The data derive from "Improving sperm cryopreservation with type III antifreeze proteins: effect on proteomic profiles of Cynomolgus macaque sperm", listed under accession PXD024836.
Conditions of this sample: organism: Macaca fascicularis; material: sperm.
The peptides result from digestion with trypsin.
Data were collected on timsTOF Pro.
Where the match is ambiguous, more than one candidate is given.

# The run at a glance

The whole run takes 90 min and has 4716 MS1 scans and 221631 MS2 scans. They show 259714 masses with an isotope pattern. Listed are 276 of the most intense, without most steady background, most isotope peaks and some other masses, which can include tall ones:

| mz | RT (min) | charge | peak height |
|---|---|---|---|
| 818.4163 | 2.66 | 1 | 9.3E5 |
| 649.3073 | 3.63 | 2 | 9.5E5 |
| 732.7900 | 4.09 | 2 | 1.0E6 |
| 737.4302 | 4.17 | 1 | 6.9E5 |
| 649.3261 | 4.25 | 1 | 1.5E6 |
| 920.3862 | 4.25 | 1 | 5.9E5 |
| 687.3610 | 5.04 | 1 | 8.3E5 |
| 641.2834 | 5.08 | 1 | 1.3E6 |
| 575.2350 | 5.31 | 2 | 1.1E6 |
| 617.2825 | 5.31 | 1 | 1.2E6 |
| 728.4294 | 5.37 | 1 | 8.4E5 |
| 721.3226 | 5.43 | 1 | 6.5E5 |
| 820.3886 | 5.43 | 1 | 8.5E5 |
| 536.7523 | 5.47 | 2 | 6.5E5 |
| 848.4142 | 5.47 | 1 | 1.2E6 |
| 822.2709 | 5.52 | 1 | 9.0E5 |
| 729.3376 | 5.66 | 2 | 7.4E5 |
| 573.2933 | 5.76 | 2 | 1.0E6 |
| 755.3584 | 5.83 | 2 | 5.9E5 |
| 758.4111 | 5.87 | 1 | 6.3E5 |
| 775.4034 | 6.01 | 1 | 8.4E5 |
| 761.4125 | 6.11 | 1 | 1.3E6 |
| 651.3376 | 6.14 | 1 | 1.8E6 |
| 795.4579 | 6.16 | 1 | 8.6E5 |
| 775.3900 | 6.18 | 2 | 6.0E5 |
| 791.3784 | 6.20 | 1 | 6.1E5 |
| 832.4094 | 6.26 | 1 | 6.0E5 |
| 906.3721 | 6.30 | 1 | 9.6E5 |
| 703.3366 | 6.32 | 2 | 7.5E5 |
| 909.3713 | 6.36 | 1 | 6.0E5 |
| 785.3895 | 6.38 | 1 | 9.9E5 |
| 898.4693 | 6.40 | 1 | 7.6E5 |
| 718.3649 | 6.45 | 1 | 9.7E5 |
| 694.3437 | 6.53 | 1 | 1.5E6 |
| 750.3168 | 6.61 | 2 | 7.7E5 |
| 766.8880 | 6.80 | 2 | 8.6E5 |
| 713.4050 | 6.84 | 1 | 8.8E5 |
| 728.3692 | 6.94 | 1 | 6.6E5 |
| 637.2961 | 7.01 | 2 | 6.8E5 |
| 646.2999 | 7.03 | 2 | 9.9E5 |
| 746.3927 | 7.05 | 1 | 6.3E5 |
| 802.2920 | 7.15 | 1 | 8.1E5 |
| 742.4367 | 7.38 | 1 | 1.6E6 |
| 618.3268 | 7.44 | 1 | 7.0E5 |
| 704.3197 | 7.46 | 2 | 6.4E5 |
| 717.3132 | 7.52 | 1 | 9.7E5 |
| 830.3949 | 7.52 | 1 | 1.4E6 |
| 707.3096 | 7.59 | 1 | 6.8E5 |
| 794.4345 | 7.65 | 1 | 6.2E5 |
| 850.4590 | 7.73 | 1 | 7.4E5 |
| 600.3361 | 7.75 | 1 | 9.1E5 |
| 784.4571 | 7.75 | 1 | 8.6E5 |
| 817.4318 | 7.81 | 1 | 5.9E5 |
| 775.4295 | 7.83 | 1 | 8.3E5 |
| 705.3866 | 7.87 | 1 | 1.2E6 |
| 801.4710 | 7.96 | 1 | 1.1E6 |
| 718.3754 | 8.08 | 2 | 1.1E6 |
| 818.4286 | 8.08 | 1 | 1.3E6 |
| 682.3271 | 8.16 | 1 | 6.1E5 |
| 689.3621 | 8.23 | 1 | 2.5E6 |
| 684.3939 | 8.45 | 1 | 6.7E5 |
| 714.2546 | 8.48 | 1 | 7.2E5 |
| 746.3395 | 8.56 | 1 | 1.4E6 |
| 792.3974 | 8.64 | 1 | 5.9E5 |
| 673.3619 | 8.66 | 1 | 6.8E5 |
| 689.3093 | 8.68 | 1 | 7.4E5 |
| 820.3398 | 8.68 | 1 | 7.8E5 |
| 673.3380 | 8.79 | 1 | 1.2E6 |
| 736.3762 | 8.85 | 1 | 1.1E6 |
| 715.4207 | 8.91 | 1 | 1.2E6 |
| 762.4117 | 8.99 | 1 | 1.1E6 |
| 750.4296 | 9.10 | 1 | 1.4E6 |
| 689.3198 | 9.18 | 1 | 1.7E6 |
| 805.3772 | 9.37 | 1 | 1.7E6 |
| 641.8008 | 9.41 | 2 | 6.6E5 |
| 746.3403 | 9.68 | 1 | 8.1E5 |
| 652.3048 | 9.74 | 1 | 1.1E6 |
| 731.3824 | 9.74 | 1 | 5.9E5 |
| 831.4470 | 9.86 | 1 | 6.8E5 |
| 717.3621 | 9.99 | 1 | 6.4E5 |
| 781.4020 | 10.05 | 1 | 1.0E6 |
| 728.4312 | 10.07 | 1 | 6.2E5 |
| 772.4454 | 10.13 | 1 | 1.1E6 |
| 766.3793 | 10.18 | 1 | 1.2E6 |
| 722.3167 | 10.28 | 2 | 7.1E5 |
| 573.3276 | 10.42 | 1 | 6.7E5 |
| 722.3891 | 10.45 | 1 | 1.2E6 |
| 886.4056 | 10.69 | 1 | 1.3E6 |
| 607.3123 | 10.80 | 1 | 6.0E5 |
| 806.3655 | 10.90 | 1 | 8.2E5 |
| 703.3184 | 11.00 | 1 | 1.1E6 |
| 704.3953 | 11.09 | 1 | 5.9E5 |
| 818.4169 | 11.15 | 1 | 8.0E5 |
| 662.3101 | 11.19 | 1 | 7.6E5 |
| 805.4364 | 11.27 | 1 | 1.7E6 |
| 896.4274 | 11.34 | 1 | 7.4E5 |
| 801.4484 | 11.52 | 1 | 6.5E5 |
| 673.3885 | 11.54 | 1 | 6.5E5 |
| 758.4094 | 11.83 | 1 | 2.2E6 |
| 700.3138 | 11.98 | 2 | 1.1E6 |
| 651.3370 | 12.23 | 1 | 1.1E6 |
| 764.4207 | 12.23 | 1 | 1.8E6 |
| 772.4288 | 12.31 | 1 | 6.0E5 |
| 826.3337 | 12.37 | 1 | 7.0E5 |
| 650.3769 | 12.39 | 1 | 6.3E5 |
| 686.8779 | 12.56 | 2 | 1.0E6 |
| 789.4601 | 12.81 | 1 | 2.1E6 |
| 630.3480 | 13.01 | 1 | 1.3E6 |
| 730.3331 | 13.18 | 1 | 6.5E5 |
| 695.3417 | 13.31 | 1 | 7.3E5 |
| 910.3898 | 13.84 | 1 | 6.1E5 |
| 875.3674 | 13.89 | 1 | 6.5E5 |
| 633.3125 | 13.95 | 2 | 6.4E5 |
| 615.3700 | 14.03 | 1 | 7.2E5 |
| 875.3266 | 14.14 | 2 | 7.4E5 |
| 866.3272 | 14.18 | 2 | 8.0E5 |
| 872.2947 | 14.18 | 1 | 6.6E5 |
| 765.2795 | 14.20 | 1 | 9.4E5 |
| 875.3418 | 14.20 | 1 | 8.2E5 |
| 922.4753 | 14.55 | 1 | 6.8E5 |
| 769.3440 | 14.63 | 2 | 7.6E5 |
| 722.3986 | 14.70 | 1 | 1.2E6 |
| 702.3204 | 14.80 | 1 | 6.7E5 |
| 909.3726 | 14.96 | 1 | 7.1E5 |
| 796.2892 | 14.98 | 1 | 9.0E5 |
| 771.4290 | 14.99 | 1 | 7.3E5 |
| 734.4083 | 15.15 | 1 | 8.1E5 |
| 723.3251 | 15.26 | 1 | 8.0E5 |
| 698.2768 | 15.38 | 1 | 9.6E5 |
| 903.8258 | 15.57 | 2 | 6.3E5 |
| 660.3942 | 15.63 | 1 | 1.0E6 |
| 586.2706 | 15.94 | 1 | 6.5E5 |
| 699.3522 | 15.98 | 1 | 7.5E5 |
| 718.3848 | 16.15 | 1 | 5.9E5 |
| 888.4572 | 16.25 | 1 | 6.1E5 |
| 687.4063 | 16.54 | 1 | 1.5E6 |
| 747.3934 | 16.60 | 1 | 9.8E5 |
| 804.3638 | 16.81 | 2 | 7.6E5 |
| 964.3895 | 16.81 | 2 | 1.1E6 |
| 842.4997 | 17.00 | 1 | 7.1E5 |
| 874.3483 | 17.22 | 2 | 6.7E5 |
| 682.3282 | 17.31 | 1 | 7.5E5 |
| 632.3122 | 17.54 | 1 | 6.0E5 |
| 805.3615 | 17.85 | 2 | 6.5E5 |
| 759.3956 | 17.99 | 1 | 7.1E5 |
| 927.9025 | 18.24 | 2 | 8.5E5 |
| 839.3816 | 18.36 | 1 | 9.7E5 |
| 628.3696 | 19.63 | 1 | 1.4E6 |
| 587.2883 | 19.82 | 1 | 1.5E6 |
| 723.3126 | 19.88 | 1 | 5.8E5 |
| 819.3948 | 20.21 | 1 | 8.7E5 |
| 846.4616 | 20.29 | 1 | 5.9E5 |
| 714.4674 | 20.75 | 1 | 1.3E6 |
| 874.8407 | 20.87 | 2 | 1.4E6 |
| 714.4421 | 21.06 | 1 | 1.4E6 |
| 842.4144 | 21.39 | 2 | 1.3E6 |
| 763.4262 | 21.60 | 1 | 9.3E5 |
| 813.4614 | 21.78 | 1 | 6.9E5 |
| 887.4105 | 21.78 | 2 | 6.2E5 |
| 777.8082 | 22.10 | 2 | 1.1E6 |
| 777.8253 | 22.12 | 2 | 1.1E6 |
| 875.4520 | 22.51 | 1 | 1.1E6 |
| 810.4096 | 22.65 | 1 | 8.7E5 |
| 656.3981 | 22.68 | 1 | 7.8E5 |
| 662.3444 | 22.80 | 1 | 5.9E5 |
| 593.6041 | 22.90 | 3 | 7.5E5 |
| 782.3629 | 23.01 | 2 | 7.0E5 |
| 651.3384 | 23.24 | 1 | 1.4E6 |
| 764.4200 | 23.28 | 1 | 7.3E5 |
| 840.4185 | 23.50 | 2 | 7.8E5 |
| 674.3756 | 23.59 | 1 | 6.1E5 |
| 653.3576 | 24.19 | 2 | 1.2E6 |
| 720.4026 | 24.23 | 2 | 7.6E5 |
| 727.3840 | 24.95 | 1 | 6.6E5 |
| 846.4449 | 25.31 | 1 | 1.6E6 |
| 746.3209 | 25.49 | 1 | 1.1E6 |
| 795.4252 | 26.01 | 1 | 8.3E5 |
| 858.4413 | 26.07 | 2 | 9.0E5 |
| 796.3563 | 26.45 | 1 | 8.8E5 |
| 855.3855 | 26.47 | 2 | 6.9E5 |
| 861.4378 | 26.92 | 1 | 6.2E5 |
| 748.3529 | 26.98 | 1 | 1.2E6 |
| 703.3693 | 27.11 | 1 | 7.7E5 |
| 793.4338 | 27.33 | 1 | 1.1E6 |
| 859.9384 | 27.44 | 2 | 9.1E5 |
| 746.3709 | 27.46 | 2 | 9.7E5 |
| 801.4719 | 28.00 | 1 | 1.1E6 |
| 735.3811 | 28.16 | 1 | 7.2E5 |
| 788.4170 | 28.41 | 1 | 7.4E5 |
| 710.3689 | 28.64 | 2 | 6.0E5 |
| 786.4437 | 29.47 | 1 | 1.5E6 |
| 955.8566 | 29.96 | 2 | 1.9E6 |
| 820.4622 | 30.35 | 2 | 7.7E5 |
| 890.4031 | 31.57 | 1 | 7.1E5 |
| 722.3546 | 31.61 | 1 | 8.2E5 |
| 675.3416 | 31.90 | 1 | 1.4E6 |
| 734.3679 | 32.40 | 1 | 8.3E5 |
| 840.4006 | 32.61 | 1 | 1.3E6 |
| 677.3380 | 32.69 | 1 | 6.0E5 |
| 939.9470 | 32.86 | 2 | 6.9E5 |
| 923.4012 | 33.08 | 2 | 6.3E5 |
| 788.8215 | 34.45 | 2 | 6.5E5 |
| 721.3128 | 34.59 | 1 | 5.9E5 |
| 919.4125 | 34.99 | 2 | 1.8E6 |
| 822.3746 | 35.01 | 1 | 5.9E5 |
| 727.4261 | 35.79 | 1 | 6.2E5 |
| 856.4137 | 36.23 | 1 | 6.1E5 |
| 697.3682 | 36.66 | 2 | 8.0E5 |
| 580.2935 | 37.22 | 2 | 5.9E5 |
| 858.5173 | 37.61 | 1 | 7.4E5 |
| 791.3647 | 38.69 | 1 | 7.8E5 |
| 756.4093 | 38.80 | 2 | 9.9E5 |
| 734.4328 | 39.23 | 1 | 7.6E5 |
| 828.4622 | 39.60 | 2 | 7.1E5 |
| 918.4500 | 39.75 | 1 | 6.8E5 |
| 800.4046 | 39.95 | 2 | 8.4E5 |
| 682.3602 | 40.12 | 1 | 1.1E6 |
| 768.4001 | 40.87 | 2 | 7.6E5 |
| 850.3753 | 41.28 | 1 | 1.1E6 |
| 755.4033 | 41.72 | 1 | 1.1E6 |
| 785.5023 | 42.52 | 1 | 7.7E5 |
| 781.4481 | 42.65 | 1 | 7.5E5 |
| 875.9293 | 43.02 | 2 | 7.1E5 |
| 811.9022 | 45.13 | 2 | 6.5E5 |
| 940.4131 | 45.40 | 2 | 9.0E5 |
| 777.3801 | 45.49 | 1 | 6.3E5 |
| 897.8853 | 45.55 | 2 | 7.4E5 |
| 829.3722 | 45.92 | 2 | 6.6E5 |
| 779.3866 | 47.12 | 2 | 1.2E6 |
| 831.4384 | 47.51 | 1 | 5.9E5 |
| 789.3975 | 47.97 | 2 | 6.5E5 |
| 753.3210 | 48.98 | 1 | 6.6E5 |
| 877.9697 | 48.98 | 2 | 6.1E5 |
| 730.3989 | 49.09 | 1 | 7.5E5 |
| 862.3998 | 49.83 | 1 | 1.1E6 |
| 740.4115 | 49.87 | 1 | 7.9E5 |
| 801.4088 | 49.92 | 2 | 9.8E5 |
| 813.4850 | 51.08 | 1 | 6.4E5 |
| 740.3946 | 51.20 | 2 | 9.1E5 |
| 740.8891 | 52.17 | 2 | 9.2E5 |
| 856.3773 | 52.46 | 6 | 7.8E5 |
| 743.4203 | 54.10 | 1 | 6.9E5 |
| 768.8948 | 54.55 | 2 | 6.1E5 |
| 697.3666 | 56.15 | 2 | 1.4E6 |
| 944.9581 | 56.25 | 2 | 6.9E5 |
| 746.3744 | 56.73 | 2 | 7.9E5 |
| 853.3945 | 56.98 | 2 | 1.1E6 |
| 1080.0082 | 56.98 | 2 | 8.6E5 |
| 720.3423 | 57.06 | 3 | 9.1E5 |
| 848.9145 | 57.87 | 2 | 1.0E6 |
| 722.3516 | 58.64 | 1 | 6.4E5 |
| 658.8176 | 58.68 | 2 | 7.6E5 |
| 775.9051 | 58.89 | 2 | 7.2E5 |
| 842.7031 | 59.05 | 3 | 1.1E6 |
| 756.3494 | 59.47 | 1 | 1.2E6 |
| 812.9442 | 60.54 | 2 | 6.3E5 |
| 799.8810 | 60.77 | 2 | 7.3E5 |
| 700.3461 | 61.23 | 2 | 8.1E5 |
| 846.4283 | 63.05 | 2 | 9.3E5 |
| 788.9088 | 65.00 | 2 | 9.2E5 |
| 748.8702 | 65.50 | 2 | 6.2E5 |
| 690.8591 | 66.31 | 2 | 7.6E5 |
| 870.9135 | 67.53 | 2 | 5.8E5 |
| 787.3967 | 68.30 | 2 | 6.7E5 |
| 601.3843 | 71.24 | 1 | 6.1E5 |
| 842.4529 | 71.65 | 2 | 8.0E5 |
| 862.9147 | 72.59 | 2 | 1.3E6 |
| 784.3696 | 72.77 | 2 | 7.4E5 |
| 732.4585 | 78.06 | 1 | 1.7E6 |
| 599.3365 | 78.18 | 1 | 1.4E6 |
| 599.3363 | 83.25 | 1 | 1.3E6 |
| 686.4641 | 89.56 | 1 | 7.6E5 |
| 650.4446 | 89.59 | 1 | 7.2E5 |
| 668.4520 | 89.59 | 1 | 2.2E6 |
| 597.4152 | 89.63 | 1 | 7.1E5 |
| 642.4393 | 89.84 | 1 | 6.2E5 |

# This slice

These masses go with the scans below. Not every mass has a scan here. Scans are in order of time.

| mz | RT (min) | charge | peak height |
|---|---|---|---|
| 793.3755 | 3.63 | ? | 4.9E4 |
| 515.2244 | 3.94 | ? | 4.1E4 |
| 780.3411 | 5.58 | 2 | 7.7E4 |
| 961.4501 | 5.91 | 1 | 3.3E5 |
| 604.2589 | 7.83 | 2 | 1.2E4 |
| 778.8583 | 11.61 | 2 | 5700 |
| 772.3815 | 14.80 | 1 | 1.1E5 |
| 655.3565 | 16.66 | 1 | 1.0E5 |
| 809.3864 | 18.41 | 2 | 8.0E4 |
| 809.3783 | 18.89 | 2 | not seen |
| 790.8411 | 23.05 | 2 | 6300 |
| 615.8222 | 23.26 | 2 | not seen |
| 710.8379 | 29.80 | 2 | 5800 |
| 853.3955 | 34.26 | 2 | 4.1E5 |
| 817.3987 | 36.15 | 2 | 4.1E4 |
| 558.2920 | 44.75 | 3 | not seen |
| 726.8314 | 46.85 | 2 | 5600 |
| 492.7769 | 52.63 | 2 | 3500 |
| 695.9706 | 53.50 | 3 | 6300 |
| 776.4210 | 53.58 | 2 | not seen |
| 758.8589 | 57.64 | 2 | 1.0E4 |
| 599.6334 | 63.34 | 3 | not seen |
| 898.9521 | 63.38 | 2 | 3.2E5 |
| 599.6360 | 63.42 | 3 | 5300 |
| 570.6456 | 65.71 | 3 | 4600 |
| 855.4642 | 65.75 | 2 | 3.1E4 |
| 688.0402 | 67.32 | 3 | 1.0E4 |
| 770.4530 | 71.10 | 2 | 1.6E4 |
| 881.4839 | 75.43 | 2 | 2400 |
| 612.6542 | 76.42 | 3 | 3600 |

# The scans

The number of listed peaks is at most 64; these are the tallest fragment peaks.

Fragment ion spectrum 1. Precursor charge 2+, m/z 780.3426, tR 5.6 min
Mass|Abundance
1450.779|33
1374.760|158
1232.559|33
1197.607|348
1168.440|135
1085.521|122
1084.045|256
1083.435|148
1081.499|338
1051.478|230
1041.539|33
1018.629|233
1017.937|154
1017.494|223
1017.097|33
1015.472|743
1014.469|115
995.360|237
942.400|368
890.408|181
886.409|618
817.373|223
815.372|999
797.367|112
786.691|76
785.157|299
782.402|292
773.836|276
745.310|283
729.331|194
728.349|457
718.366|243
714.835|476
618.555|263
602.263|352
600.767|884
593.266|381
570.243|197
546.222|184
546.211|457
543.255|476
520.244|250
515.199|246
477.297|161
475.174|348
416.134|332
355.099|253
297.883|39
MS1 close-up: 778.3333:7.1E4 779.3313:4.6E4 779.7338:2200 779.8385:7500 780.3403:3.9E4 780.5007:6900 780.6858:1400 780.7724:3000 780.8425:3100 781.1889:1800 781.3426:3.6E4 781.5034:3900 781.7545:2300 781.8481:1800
Fragment assignments: 728.349 (y6+), 815.372 (y7+), 886.409 (y8+), 1014.469 (y9+), 543.255 (y10++), 600.767 (y11++), 475.174 (b4+), 546.222 (b5+), 745.310 (b7+), 1083.435 (b10+), 797.367 (y7-H2O+)
Interpretation: MVEDAQASHNC(cam)VAK
Probability: 99%

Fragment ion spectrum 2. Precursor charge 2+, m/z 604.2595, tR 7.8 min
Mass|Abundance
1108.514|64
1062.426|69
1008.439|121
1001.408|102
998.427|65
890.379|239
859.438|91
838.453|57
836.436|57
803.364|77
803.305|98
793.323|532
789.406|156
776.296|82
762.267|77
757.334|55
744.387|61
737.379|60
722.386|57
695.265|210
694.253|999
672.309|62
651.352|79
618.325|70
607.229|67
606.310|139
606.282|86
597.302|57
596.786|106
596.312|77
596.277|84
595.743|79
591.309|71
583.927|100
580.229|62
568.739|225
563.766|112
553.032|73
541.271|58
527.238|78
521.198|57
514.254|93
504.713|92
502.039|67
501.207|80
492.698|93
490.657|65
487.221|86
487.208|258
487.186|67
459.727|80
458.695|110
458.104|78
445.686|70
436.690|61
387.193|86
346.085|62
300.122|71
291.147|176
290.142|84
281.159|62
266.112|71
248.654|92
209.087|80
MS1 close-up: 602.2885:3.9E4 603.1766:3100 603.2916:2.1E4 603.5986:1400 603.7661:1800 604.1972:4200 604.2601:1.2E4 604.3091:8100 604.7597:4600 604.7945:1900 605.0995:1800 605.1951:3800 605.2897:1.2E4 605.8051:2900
Fragment assignments: 290.142 (y2+), 607.229 (y5+), 694.253 (y6+), 793.323 (y7+), 890.379 (y8+), 445.686 (y8++), 487.221 (y9++), 568.739 (y10++), 514.254 (b5+), 803.364 (b8+), 776.296 (y7-NH3+), 436.690 (y8-H2O++), 595.743 (parent-NH3++), 346.085 (int. DDD)
Interpretation: AYT(-h2o)PVSSDDDR
Probability: 90%

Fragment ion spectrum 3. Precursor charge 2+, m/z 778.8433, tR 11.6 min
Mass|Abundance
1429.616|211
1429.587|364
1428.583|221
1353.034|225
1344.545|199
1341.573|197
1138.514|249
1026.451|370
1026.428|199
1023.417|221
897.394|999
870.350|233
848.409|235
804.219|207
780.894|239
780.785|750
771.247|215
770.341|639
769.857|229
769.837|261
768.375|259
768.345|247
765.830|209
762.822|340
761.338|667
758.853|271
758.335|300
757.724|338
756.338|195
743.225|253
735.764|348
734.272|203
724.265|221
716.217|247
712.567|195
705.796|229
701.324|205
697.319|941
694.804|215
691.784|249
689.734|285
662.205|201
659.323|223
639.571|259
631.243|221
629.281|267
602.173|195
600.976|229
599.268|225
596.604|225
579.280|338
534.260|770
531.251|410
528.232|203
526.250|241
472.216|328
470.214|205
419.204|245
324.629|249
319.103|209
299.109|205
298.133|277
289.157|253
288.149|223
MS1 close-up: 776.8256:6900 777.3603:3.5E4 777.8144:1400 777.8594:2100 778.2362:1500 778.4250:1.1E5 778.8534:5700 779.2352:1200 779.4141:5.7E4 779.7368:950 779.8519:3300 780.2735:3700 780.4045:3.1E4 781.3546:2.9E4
Fragment assignments: 534.260 (y5+), 697.319 (y6+), 768.375 (y7+), 897.394 (y8+), 1026.451 (y9+), 1341.573 (y11+), 1428.583 (y12+), 531.251 (b4+), 1023.417 (b8+), 691.784 (b12++), 705.796 (y12-H2O++), 769.857 (parent-H2O++), 770.341 (parent-NH3++), 1429.587 (y12+ M+1)
Interpretation: KSEWEEAYTNSGR
Probability: 99%

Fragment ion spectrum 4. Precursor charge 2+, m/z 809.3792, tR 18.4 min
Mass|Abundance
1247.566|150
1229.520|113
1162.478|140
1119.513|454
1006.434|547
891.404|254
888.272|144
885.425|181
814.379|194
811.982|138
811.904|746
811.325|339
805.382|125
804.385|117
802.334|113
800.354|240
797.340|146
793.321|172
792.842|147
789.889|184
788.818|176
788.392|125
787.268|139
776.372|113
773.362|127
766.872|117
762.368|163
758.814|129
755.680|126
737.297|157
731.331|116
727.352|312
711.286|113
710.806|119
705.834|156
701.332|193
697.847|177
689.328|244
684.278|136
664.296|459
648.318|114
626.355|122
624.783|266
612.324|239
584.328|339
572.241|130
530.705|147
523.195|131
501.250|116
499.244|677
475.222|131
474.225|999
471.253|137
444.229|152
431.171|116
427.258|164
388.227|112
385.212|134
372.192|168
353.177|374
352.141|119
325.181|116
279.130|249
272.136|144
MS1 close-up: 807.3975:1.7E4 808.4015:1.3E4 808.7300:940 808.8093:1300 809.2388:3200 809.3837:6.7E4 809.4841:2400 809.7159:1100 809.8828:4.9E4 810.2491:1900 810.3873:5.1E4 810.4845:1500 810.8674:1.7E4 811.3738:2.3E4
Fragment assignments: 474.225 (y4+), 804.385 (y8+), 891.404 (y9+), 1006.434 (y10+), 1119.513 (y11+), 1247.566 (y12+), 499.244 (b5+), 612.324 (b6+), 727.352 (b7+), 814.379 (b8+), 272.136 (y2-H2O+), 353.177 (b4-H2O+), 471.253 (a5+), 584.328 (a6+)
Interpretation: SPSVQIDSGSSVPSDR
Probability: 90%

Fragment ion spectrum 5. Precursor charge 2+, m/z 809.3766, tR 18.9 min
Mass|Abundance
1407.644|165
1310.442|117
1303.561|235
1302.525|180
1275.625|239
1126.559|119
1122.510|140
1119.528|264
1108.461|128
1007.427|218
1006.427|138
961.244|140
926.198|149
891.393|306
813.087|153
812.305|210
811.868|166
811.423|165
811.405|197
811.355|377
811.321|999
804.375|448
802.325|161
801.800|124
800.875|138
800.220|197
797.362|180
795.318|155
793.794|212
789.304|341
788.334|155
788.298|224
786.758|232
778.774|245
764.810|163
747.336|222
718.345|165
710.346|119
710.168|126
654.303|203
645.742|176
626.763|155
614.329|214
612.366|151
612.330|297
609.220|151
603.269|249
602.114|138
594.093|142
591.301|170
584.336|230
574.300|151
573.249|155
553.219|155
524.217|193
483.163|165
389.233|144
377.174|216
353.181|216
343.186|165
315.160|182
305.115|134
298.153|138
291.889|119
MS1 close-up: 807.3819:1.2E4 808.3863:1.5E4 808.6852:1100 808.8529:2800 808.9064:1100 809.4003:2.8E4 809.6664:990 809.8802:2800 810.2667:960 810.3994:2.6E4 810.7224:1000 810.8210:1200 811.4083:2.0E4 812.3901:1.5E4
Same precursor as scan 4. Shared peaks include that scan's b6+, y8+, y9+, y10+ and y11+.
Fragment assignments: 377.174 (y3+), 804.375 (y8+), 891.393 (y9+), 1006.427 (y10+), 1119.528 (y11+), 612.330 (b6+), 353.181 (b4-H2O+), 797.362 (b8-NH3+), 584.336 (a6+), 800.875 (parent-NH3++)
Interpretation: SPSVQIDSGSSVPSDR
Probability: 90%

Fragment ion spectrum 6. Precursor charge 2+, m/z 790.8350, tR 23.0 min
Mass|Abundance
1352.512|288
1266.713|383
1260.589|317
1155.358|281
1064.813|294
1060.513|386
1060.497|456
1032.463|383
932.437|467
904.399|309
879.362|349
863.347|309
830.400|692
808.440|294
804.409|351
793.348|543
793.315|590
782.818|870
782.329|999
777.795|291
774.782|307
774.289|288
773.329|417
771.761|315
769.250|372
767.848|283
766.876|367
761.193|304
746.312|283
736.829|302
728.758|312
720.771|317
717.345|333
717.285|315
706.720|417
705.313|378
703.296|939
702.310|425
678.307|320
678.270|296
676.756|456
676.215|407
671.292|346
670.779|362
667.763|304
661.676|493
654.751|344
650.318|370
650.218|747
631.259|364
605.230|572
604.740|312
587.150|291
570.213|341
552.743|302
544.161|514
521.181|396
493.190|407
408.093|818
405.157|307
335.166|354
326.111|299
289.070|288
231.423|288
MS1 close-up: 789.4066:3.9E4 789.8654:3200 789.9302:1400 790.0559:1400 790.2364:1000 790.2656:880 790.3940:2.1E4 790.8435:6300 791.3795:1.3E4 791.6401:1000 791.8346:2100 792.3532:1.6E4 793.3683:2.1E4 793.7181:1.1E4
Fragment assignments: 702.310 (y6+), 830.400 (y7+), 1060.497 (y9+), 1260.589 (y11+), 408.093 (b3+), 521.181 (b4+), 650.218 (b5+), 879.362 (b7+), 1352.512 (b11+), 676.756 (b11++), 667.763 (b11-H2O++), 782.329 (parent-NH3++)
Interpretation: C(cam)C(cam)SLETKPEC(cam)SPL
Probability: 99%

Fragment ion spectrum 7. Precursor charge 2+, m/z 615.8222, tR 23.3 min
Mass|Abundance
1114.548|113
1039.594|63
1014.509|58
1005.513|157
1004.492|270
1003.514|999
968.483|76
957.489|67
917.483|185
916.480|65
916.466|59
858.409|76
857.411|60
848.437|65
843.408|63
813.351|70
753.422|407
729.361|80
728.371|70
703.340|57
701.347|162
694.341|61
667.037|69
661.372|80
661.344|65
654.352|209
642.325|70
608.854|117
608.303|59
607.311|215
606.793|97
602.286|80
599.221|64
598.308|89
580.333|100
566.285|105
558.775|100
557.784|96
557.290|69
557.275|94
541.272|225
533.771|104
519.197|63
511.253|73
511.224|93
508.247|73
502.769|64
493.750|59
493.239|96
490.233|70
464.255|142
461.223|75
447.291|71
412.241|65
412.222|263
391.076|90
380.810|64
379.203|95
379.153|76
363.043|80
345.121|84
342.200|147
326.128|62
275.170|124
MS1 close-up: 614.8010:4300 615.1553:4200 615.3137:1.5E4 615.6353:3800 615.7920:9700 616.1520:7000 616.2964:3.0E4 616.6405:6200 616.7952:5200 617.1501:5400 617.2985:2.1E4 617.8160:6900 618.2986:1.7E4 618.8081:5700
Fragment assignments: 275.170 (y2+), 412.222 (y3+), 541.272 (y4+), 654.352 (y5+), 753.422 (y6+), 916.480 (y7+), 1003.514 (y8+), 566.285 (y9++), 493.750 (y8-NH3++), 1114.548 (y9-NH3+), 557.290 (y9-H2O++), 557.784 (y9-NH3++), 533.771 (b9-H2O++), 607.311 (parent-NH3++), 342.200 (int. VLE), 508.247 (int. LEHQ)
Interpretation: VQSYVLEHQK
Probability: 99%

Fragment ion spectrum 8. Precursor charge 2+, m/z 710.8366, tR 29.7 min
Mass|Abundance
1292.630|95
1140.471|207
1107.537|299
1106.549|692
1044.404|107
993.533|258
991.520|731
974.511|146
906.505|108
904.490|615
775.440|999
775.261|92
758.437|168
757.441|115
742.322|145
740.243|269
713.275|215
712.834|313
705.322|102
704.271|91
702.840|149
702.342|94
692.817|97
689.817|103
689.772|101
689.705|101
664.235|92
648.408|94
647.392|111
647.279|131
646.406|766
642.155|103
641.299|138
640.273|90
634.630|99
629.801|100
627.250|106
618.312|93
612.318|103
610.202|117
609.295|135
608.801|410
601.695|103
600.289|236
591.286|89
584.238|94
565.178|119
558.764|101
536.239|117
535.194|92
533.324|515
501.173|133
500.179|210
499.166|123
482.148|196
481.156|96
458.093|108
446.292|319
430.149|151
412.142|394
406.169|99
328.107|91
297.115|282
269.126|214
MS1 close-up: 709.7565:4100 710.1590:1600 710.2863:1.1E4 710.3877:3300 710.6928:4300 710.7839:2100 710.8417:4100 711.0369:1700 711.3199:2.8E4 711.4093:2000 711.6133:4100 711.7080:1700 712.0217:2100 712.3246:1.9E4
Fragment assignments: 446.292 (y4+), 533.324 (y5+), 646.406 (y6+), 904.490 (y8+), 991.520 (y9+), 1106.549 (y10+), 430.149 (b4+), 775.261 (b7+), 757.441 (y7-H2O+), 608.801 (y11-H2O++), 609.295 (y11-NH3++), 297.115 (b3-H2O+), 412.142 (b4-H2O+), 1044.404 (b10-H2O+)
Interpretation: EGQDSEELSSLVK
Probability: 99%

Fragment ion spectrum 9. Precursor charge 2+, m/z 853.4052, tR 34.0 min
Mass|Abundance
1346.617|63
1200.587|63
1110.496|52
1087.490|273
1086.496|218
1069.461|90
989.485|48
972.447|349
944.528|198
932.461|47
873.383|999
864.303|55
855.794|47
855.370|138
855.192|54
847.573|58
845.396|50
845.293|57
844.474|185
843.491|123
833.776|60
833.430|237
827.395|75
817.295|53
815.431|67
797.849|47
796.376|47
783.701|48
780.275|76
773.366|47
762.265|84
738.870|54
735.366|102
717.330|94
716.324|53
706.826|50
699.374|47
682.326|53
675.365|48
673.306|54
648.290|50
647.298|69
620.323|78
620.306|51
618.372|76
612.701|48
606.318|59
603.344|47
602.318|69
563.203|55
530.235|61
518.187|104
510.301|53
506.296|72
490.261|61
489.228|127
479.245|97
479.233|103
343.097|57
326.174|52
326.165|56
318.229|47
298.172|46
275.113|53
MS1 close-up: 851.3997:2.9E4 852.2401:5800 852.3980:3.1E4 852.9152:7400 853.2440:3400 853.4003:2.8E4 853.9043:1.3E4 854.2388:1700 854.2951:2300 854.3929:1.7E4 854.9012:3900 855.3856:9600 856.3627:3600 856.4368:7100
Fragment assignments: 647.298 (y5+), 873.383 (y7+), 972.447 (y8+), 1086.496 (y9+), 620.323 (b5+), 833.430 (b7+), 855.370 (y7-H2O+), 1069.461 (y9-NH3+), 673.306 (y11-NH3++), 326.165 (b3-H2O+), 489.228 (b4-H2O+), 602.318 (b5-H2O+), 717.330 (b6-NH3+), 815.431 (b7-H2O+), 490.261 (int. YLNV), 1087.490 (y9+ M+1)
Interpretation: ETIYLNVPEEQDQK
Probability: 90%

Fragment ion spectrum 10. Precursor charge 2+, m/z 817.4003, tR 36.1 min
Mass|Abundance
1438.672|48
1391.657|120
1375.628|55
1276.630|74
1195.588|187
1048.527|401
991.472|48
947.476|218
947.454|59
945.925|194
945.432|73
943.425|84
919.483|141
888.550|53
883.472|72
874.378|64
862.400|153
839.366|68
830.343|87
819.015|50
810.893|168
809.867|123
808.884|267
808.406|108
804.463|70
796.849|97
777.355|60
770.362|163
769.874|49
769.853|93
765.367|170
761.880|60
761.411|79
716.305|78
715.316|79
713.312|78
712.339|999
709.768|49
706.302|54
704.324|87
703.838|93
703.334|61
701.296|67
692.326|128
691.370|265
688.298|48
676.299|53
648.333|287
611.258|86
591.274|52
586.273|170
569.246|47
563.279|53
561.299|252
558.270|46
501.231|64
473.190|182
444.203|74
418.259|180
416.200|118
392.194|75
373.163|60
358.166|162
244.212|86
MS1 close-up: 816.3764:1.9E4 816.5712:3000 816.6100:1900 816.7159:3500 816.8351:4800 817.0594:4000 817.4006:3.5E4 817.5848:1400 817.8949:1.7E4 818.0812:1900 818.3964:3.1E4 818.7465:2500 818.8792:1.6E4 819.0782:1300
Fragment assignments: 418.259 (y4+), 691.370 (y6+), 804.463 (y7+), 919.483 (y8+), 1048.527 (y9+), 1276.630 (y11+), 1391.657 (y12+), 358.166 (b3+), 473.190 (b4+), 586.273 (b5+), 715.316 (b6+), 830.343 (b7+), 943.425 (b8+), 569.246 (b5-NH3+), 808.406 (parent-H2O++), 808.884 (parent-NH3++)
Interpretation: NKDDIEDIC(cam)ISAIK
Probability: 99%

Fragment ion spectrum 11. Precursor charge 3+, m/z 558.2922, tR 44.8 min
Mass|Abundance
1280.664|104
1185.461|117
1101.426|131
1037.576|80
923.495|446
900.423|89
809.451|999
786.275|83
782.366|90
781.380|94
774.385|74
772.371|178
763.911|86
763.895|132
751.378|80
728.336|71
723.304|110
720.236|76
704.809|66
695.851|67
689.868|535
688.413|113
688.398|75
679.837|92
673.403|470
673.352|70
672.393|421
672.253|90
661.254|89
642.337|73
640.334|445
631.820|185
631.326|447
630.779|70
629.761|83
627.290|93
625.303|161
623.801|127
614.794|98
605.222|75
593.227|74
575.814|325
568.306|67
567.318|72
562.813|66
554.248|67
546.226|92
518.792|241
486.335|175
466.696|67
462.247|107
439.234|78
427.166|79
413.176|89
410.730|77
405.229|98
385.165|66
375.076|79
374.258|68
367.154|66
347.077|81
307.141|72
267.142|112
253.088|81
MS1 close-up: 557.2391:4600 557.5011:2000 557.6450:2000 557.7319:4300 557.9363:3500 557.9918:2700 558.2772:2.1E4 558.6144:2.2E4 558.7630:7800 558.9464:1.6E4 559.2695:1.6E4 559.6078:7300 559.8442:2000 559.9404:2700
Fragment assignments: 486.335 (y4+), 672.393 (y6+), 809.451 (y7+), 405.229 (y7++), 923.495 (y8+), 462.247 (y8++), 518.792 (y9++), 575.814 (y10++), 640.334 (y11++), 689.868 (y12++), 631.326 (y11-H2O++), 631.820 (y11-NH3++), 253.088 (int. HD)
Interpretation: FFVENLNHDAIVVR
Probability: 99%

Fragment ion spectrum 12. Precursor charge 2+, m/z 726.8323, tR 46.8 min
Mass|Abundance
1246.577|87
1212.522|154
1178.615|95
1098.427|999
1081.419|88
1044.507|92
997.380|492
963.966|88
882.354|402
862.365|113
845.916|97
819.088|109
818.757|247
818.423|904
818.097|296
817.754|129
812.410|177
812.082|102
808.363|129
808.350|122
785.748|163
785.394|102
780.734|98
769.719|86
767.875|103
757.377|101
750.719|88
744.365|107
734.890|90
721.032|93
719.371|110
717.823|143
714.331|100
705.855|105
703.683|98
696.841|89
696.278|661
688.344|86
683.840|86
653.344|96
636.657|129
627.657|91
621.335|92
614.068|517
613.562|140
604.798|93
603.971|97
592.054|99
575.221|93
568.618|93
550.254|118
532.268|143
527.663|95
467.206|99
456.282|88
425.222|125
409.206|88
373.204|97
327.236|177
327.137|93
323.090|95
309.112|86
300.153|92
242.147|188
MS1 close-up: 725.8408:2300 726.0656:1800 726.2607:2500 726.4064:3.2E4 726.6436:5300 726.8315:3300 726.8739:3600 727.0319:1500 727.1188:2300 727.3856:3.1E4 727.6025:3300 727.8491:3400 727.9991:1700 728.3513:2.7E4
Fragment assignments: 696.278 (y6+), 882.354 (y7+), 997.380 (y8+), 1098.427 (y9+), 242.147 (b3+), 757.377 (b7+), 717.823 (parent-H2O++)
Interpretation: GALLTDWSDDTMK
Probability: 90%

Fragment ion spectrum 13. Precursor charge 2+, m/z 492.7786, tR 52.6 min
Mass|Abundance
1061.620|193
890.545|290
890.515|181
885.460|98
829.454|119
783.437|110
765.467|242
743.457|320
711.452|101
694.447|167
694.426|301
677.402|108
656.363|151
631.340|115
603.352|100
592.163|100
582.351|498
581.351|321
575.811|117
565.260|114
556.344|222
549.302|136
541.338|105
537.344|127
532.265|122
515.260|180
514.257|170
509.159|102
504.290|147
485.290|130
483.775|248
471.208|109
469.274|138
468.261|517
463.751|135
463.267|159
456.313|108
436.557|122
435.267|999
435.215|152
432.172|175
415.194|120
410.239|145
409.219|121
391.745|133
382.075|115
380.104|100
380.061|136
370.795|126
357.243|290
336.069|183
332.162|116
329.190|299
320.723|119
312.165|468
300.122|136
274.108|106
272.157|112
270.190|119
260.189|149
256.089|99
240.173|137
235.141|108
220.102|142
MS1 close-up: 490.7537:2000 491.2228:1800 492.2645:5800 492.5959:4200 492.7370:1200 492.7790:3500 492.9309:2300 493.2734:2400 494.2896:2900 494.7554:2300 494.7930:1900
Fragment assignments: 329.190 (y3+), 485.290 (y4+), 711.452 (y6+), 391.745 (y7++), 435.267 (y8++), 274.108 (b3+), 656.363 (b6+), 312.165 (y3-NH3+), 468.261 (y4-NH3+), 581.351 (y5-NH3+), 694.426 (y6-NH3+), 765.467 (y7-NH3+), 256.089 (b3-H2O+), 483.775 (parent-H2O++), 272.157 (int. SAL)
Interpretation: DSALLRPGR
Probability: 98%

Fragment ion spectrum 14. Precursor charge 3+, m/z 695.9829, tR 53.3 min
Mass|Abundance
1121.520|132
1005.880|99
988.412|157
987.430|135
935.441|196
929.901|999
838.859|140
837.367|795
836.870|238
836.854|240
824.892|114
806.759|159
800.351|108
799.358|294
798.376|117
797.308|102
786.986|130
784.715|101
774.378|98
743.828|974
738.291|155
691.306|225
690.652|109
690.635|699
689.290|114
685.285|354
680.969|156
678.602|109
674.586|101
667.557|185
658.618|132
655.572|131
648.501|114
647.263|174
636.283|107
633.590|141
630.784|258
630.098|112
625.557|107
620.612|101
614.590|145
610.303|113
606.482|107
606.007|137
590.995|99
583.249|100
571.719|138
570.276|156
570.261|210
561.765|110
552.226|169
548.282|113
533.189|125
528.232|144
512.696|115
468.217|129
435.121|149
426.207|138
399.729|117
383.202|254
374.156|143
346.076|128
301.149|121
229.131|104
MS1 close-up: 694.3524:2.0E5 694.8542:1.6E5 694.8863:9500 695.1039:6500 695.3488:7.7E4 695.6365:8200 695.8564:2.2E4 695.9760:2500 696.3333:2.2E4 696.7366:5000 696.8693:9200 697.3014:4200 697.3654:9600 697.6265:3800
Fragment assignments: 570.276 (y4+), 685.285 (y5+), 798.376 (y6+), 935.441 (y7+), 468.217 (y7++), 1121.520 (y8+), 743.828 (y11++), 836.870 (y13++), 929.901 (y14++), 799.358 (y12-H2O++), 583.249 (b5-NH3+), 636.283 (b10-NH3++), 689.290 (int. PMHWH)
Interpretation: LNWGEPMHWHIDMYTR
Probability: 65%
Competing matches: LNWGEPMHWHLDMYTR (confidence 30%)
Mass alone cannot separate the I and L versions.

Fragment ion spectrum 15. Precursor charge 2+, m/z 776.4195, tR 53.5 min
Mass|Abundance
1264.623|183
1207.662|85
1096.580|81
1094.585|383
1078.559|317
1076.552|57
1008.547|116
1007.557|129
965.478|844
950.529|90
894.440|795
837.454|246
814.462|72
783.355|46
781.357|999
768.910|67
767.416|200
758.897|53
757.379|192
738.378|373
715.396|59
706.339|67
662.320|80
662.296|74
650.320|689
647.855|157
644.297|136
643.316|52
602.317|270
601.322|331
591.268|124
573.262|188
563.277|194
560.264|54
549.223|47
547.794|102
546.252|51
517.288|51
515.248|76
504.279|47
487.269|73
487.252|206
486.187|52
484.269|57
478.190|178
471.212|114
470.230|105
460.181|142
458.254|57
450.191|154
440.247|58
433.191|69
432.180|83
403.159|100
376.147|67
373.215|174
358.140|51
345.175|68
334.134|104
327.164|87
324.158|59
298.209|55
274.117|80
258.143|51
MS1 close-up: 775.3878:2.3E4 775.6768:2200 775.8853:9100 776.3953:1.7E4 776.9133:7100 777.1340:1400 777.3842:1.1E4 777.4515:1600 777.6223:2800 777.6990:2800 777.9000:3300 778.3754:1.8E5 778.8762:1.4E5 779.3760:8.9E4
Fragment assignments: 504.279 (y4+), 601.322 (y5+), 738.378 (y6+), 837.454 (y7+), 950.529 (y8+), 1007.557 (y9+), 1094.585 (y10+), 547.794 (y10++), 1207.662 (y11+), 647.855 (y12++), 258.143 (b3+), 345.175 (b4+), 458.254 (b5+), 602.317 (b7+), 715.396 (b8+), 814.462 (b9+), 487.252 (y4-NH3+), 327.164 (b4-H2O+), 440.247 (b5-H2O+), 767.416 (parent-H2O++)
Interpretation: SGLSLSGIVHPELSR
Probability: 50%
Competing matches: SGLSLSGLVHPELSR (confidence 50%)
Mass alone cannot separate the I and L versions.

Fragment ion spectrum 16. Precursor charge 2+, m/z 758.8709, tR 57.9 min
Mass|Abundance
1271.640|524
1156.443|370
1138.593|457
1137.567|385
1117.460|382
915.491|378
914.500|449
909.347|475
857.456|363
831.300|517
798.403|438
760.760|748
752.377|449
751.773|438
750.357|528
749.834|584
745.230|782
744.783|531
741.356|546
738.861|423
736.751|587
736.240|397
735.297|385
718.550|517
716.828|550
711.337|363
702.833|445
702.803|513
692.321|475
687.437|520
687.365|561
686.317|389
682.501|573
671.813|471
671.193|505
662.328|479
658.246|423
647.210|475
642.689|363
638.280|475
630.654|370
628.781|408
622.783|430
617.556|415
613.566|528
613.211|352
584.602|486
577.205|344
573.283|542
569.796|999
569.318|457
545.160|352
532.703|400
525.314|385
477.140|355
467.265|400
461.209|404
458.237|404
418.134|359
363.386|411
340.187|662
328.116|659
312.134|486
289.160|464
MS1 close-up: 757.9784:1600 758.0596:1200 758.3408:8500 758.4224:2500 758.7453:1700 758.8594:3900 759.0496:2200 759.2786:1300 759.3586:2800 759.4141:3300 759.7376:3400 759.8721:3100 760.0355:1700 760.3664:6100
Fragment assignments: none made
Interpretation: no confident match

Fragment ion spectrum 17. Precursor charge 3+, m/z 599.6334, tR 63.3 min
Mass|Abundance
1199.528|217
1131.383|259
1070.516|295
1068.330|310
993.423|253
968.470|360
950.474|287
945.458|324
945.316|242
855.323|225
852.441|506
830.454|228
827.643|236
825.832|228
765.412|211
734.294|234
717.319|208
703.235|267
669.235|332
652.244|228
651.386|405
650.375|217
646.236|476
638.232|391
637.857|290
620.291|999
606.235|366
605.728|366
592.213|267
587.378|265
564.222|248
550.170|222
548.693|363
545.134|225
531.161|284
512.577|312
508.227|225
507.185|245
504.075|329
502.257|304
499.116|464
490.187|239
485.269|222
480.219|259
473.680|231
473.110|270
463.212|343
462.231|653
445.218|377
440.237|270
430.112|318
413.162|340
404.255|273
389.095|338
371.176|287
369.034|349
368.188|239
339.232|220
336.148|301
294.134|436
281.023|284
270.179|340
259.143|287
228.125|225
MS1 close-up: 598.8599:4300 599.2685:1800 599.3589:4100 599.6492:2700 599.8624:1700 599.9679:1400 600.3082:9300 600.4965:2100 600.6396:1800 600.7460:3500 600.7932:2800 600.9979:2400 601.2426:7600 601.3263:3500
Fragment assignments: 404.255 (y4+), 650.375 (y6+), 765.412 (y7+), 852.441 (y8+), 485.269 (b5+), 830.454 (b8+), 945.458 (b9+), 368.188 (b4-H2O+)
Interpretation: NITGVLMTDSDFVSAVK
Probability: 75%

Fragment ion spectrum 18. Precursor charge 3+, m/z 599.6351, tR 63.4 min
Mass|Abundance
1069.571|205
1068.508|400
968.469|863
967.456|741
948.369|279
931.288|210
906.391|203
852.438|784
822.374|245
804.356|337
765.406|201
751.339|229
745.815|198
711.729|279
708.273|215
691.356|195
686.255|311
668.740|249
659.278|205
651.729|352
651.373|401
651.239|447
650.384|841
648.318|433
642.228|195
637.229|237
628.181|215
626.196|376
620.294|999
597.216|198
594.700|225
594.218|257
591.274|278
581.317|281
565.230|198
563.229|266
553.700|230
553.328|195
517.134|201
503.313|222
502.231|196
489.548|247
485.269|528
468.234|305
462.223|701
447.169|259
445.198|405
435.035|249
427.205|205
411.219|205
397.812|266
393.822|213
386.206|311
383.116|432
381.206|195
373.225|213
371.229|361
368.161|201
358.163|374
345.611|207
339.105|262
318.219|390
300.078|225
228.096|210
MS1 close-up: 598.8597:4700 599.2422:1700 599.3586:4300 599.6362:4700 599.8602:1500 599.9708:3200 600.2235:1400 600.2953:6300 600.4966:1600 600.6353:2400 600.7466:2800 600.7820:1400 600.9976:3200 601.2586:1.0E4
Fragment assignments: 503.313 (y5+), 650.384 (y6+), 765.406 (y7+), 852.438 (y8+), 967.456 (y9+), 1068.508 (y10+), 386.206 (b4+), 485.269 (b5+), 591.274 (y11-H2O++), 648.318 (y12-NH3++), 468.234 (b5-NH3+), 581.317 (b6-NH3+)
Interpretation: NITGVLMTDSDFVSAVK
Probability: 99%

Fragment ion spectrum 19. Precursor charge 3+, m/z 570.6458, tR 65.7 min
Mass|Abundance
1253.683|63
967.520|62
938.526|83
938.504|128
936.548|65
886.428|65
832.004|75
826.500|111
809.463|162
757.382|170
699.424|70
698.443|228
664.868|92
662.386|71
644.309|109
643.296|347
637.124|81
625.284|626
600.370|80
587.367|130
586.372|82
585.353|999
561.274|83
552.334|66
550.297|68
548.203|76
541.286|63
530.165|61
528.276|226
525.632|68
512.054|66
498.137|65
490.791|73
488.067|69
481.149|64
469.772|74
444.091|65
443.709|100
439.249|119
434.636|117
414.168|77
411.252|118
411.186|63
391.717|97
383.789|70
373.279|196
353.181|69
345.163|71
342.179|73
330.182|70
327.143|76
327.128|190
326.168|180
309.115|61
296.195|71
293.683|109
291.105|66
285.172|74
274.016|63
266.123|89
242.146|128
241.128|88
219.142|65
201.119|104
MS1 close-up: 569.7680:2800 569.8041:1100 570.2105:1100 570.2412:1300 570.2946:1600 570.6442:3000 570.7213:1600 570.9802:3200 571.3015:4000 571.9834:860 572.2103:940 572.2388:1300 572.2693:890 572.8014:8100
Fragment assignments: 373.279 (y3+), 585.353 (y5+), 698.443 (y6+), 826.500 (y7+), 528.276 (b5+), 643.296 (b6+), 809.463 (y7-NH3+), 936.548 (y8-H2O+), 327.128 (b3-NH3+), 625.284 (b6-H2O+), 326.168 (int. LPD)
Interpretation: QSQLADLQQLPDILK
Probability: 90%

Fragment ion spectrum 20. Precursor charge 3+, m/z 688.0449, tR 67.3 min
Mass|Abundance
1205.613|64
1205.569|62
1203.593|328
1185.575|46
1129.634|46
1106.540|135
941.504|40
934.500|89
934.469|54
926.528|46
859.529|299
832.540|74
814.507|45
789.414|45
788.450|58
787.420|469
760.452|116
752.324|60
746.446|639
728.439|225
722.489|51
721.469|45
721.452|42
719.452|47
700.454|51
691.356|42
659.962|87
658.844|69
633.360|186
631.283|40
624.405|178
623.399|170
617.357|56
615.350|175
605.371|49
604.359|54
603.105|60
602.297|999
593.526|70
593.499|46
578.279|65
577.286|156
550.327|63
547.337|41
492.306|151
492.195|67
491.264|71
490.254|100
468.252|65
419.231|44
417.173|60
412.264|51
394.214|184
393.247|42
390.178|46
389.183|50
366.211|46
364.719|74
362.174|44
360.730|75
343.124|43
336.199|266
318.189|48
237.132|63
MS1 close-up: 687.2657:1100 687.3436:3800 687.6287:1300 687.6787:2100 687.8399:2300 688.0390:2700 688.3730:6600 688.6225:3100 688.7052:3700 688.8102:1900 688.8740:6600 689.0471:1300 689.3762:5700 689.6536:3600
Fragment assignments: 490.254 (y4+), 577.286 (y5+), 787.420 (y7+), 394.214 (y7++), 1106.540 (y10+), 1203.593 (y11+), 602.297 (y11++), 658.844 (y12++), 237.132 (b2+), 336.199 (b3+), 633.360 (b6+), 746.446 (b7+), 859.529 (b8+), 1185.575 (y11-H2O+), 318.189 (b3-H2O+), 615.350 (b6-H2O+), 728.439 (b7-H2O+), 364.719 (b7-H2O++), 605.371 (a6+), 417.173 (int. PGDF)
Interpretation: VHVPISIIPGDFPLSSEVR
Probability: 99%

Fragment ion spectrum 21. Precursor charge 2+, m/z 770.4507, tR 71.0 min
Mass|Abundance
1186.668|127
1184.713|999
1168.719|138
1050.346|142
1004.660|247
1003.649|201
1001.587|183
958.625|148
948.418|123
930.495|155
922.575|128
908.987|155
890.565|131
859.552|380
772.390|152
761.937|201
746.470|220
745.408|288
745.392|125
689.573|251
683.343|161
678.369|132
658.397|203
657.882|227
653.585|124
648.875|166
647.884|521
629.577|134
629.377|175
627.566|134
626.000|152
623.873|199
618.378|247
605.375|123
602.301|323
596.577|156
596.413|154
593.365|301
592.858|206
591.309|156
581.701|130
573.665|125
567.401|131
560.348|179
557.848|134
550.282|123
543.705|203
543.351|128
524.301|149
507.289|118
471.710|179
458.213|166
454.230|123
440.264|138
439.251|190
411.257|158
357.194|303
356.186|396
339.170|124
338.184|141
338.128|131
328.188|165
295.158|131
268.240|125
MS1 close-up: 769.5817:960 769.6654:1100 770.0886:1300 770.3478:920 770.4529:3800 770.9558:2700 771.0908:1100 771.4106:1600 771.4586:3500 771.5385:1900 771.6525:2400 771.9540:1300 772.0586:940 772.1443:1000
Fragment assignments: 295.158 (y2+), 618.378 (y5+), 746.470 (y6+), 859.552 (y7+), 958.625 (y8+), 1184.713 (y10+), 592.858 (y10++), 356.186 (b3+), 647.884 (y11-H2O++), 761.937 (parent-NH3++), 439.251 (int. PEVL)
Interpretation: NIQPEVLKPLLLY
Probability: 80%

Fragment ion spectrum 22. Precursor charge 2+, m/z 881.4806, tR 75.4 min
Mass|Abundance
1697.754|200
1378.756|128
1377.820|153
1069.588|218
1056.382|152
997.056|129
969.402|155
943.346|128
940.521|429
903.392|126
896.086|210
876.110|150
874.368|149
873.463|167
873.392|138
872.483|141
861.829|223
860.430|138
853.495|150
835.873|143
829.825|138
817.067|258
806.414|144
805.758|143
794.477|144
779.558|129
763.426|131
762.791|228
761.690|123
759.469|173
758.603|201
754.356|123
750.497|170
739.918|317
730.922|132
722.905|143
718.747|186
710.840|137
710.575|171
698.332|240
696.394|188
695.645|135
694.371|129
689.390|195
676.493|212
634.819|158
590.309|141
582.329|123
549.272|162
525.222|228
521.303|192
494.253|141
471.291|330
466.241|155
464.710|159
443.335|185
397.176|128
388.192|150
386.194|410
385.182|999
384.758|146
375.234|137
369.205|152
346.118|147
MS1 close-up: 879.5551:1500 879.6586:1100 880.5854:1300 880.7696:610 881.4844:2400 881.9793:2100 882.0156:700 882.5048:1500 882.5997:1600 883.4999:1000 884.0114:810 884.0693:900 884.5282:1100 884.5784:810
Fragment assignments: 471.291 (y4+), 940.521 (y8+), 689.390 (y12++), 739.918 (y13++), 385.182 (b3+), 730.922 (y13-H2O++), 872.483 (parent-H2O++)
Interpretation: PWTPLVQPVC(cam)LPNIK
Probability: 30%

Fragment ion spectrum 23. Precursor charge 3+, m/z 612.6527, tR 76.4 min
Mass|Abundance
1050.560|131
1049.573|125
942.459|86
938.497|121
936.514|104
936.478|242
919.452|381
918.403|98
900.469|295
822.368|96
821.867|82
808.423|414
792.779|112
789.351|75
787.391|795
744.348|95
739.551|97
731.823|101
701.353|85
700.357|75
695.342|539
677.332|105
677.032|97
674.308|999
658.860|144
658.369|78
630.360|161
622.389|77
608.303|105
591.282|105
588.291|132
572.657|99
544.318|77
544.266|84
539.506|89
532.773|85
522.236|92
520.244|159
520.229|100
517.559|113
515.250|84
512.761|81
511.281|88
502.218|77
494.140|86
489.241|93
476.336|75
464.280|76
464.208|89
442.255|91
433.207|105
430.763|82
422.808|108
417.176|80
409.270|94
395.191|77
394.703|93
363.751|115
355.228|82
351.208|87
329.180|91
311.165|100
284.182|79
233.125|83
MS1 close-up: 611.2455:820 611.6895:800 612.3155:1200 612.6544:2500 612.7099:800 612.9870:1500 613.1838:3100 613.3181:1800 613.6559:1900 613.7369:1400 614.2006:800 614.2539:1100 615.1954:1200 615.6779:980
Fragment assignments: 608.303 (y4+), 695.342 (y5+), 808.423 (y6+), 936.478 (y7+), 1049.573 (y8+), 658.860 (y11++), 520.244 (b4+), 674.308 (b6+), 787.391 (b7+), 900.469 (b8+), 591.282 (y4-NH3+), 677.332 (y5-H2O+), 919.452 (y7-NH3+), 502.218 (b4-H2O+), 311.165 (int. QLS-H2O), 329.180 (int. QLS), 355.228 (int. ILQ)
Interpretation: DKFEPGILQLSQWFK
Probability: 90%

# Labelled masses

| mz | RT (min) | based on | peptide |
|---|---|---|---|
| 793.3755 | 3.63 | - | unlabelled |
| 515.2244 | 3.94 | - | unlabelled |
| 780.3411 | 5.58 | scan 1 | MVEDAQASHNC(cam)VAK |
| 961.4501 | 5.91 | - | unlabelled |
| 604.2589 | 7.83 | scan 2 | AYT(-h2o)PVSSDDDR |
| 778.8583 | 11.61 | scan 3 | KSEWEEAYTNSGR |
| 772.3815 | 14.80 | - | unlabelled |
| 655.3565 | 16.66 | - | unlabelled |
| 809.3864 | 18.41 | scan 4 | SPSVQIDSGSSVPSDR |
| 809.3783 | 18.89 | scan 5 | SPSVQIDSGSSVPSDR |
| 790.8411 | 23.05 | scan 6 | C(cam)C(cam)SLETKPEC(cam)SPL |
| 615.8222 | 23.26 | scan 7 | VQSYVLEHQK |
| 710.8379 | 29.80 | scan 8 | EGQDSEELSSLVK |
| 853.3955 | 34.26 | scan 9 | ETIYLNVPEEQDQK |
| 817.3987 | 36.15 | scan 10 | NKDDIEDIC(cam)ISAIK |
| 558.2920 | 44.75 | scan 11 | FFVENLNHDAIVVR |
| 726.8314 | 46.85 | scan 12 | GALLTDWSDDTMK |
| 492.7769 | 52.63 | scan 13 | DSALLRPGR |
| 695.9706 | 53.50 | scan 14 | LNWGEPMHWHIDMYTR (I or L uncertain) |
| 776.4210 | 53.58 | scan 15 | SGLSLSGIVHPELSR (I or L uncertain) |
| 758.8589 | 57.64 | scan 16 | unlabelled |
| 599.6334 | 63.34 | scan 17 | NITGVLMTDSDFVSAVK (uncertain) |
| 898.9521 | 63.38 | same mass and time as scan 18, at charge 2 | NITGVLMTDSDFVSAVK |
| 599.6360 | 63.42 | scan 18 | NITGVLMTDSDFVSAVK |
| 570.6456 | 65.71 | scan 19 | QSQLADLQQLPDILK |
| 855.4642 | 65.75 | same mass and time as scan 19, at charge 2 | QSQLADLQQLPDILK |
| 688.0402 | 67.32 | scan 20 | VHVPISIIPGDFPLSSEVR |
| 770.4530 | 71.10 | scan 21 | NIQPEVLKPLLLY (uncertain) |
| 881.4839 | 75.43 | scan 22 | PWTPLVQPVC(cam)LPNIK (only a guess) |
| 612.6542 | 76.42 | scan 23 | DKFEPGILQLSQWFK |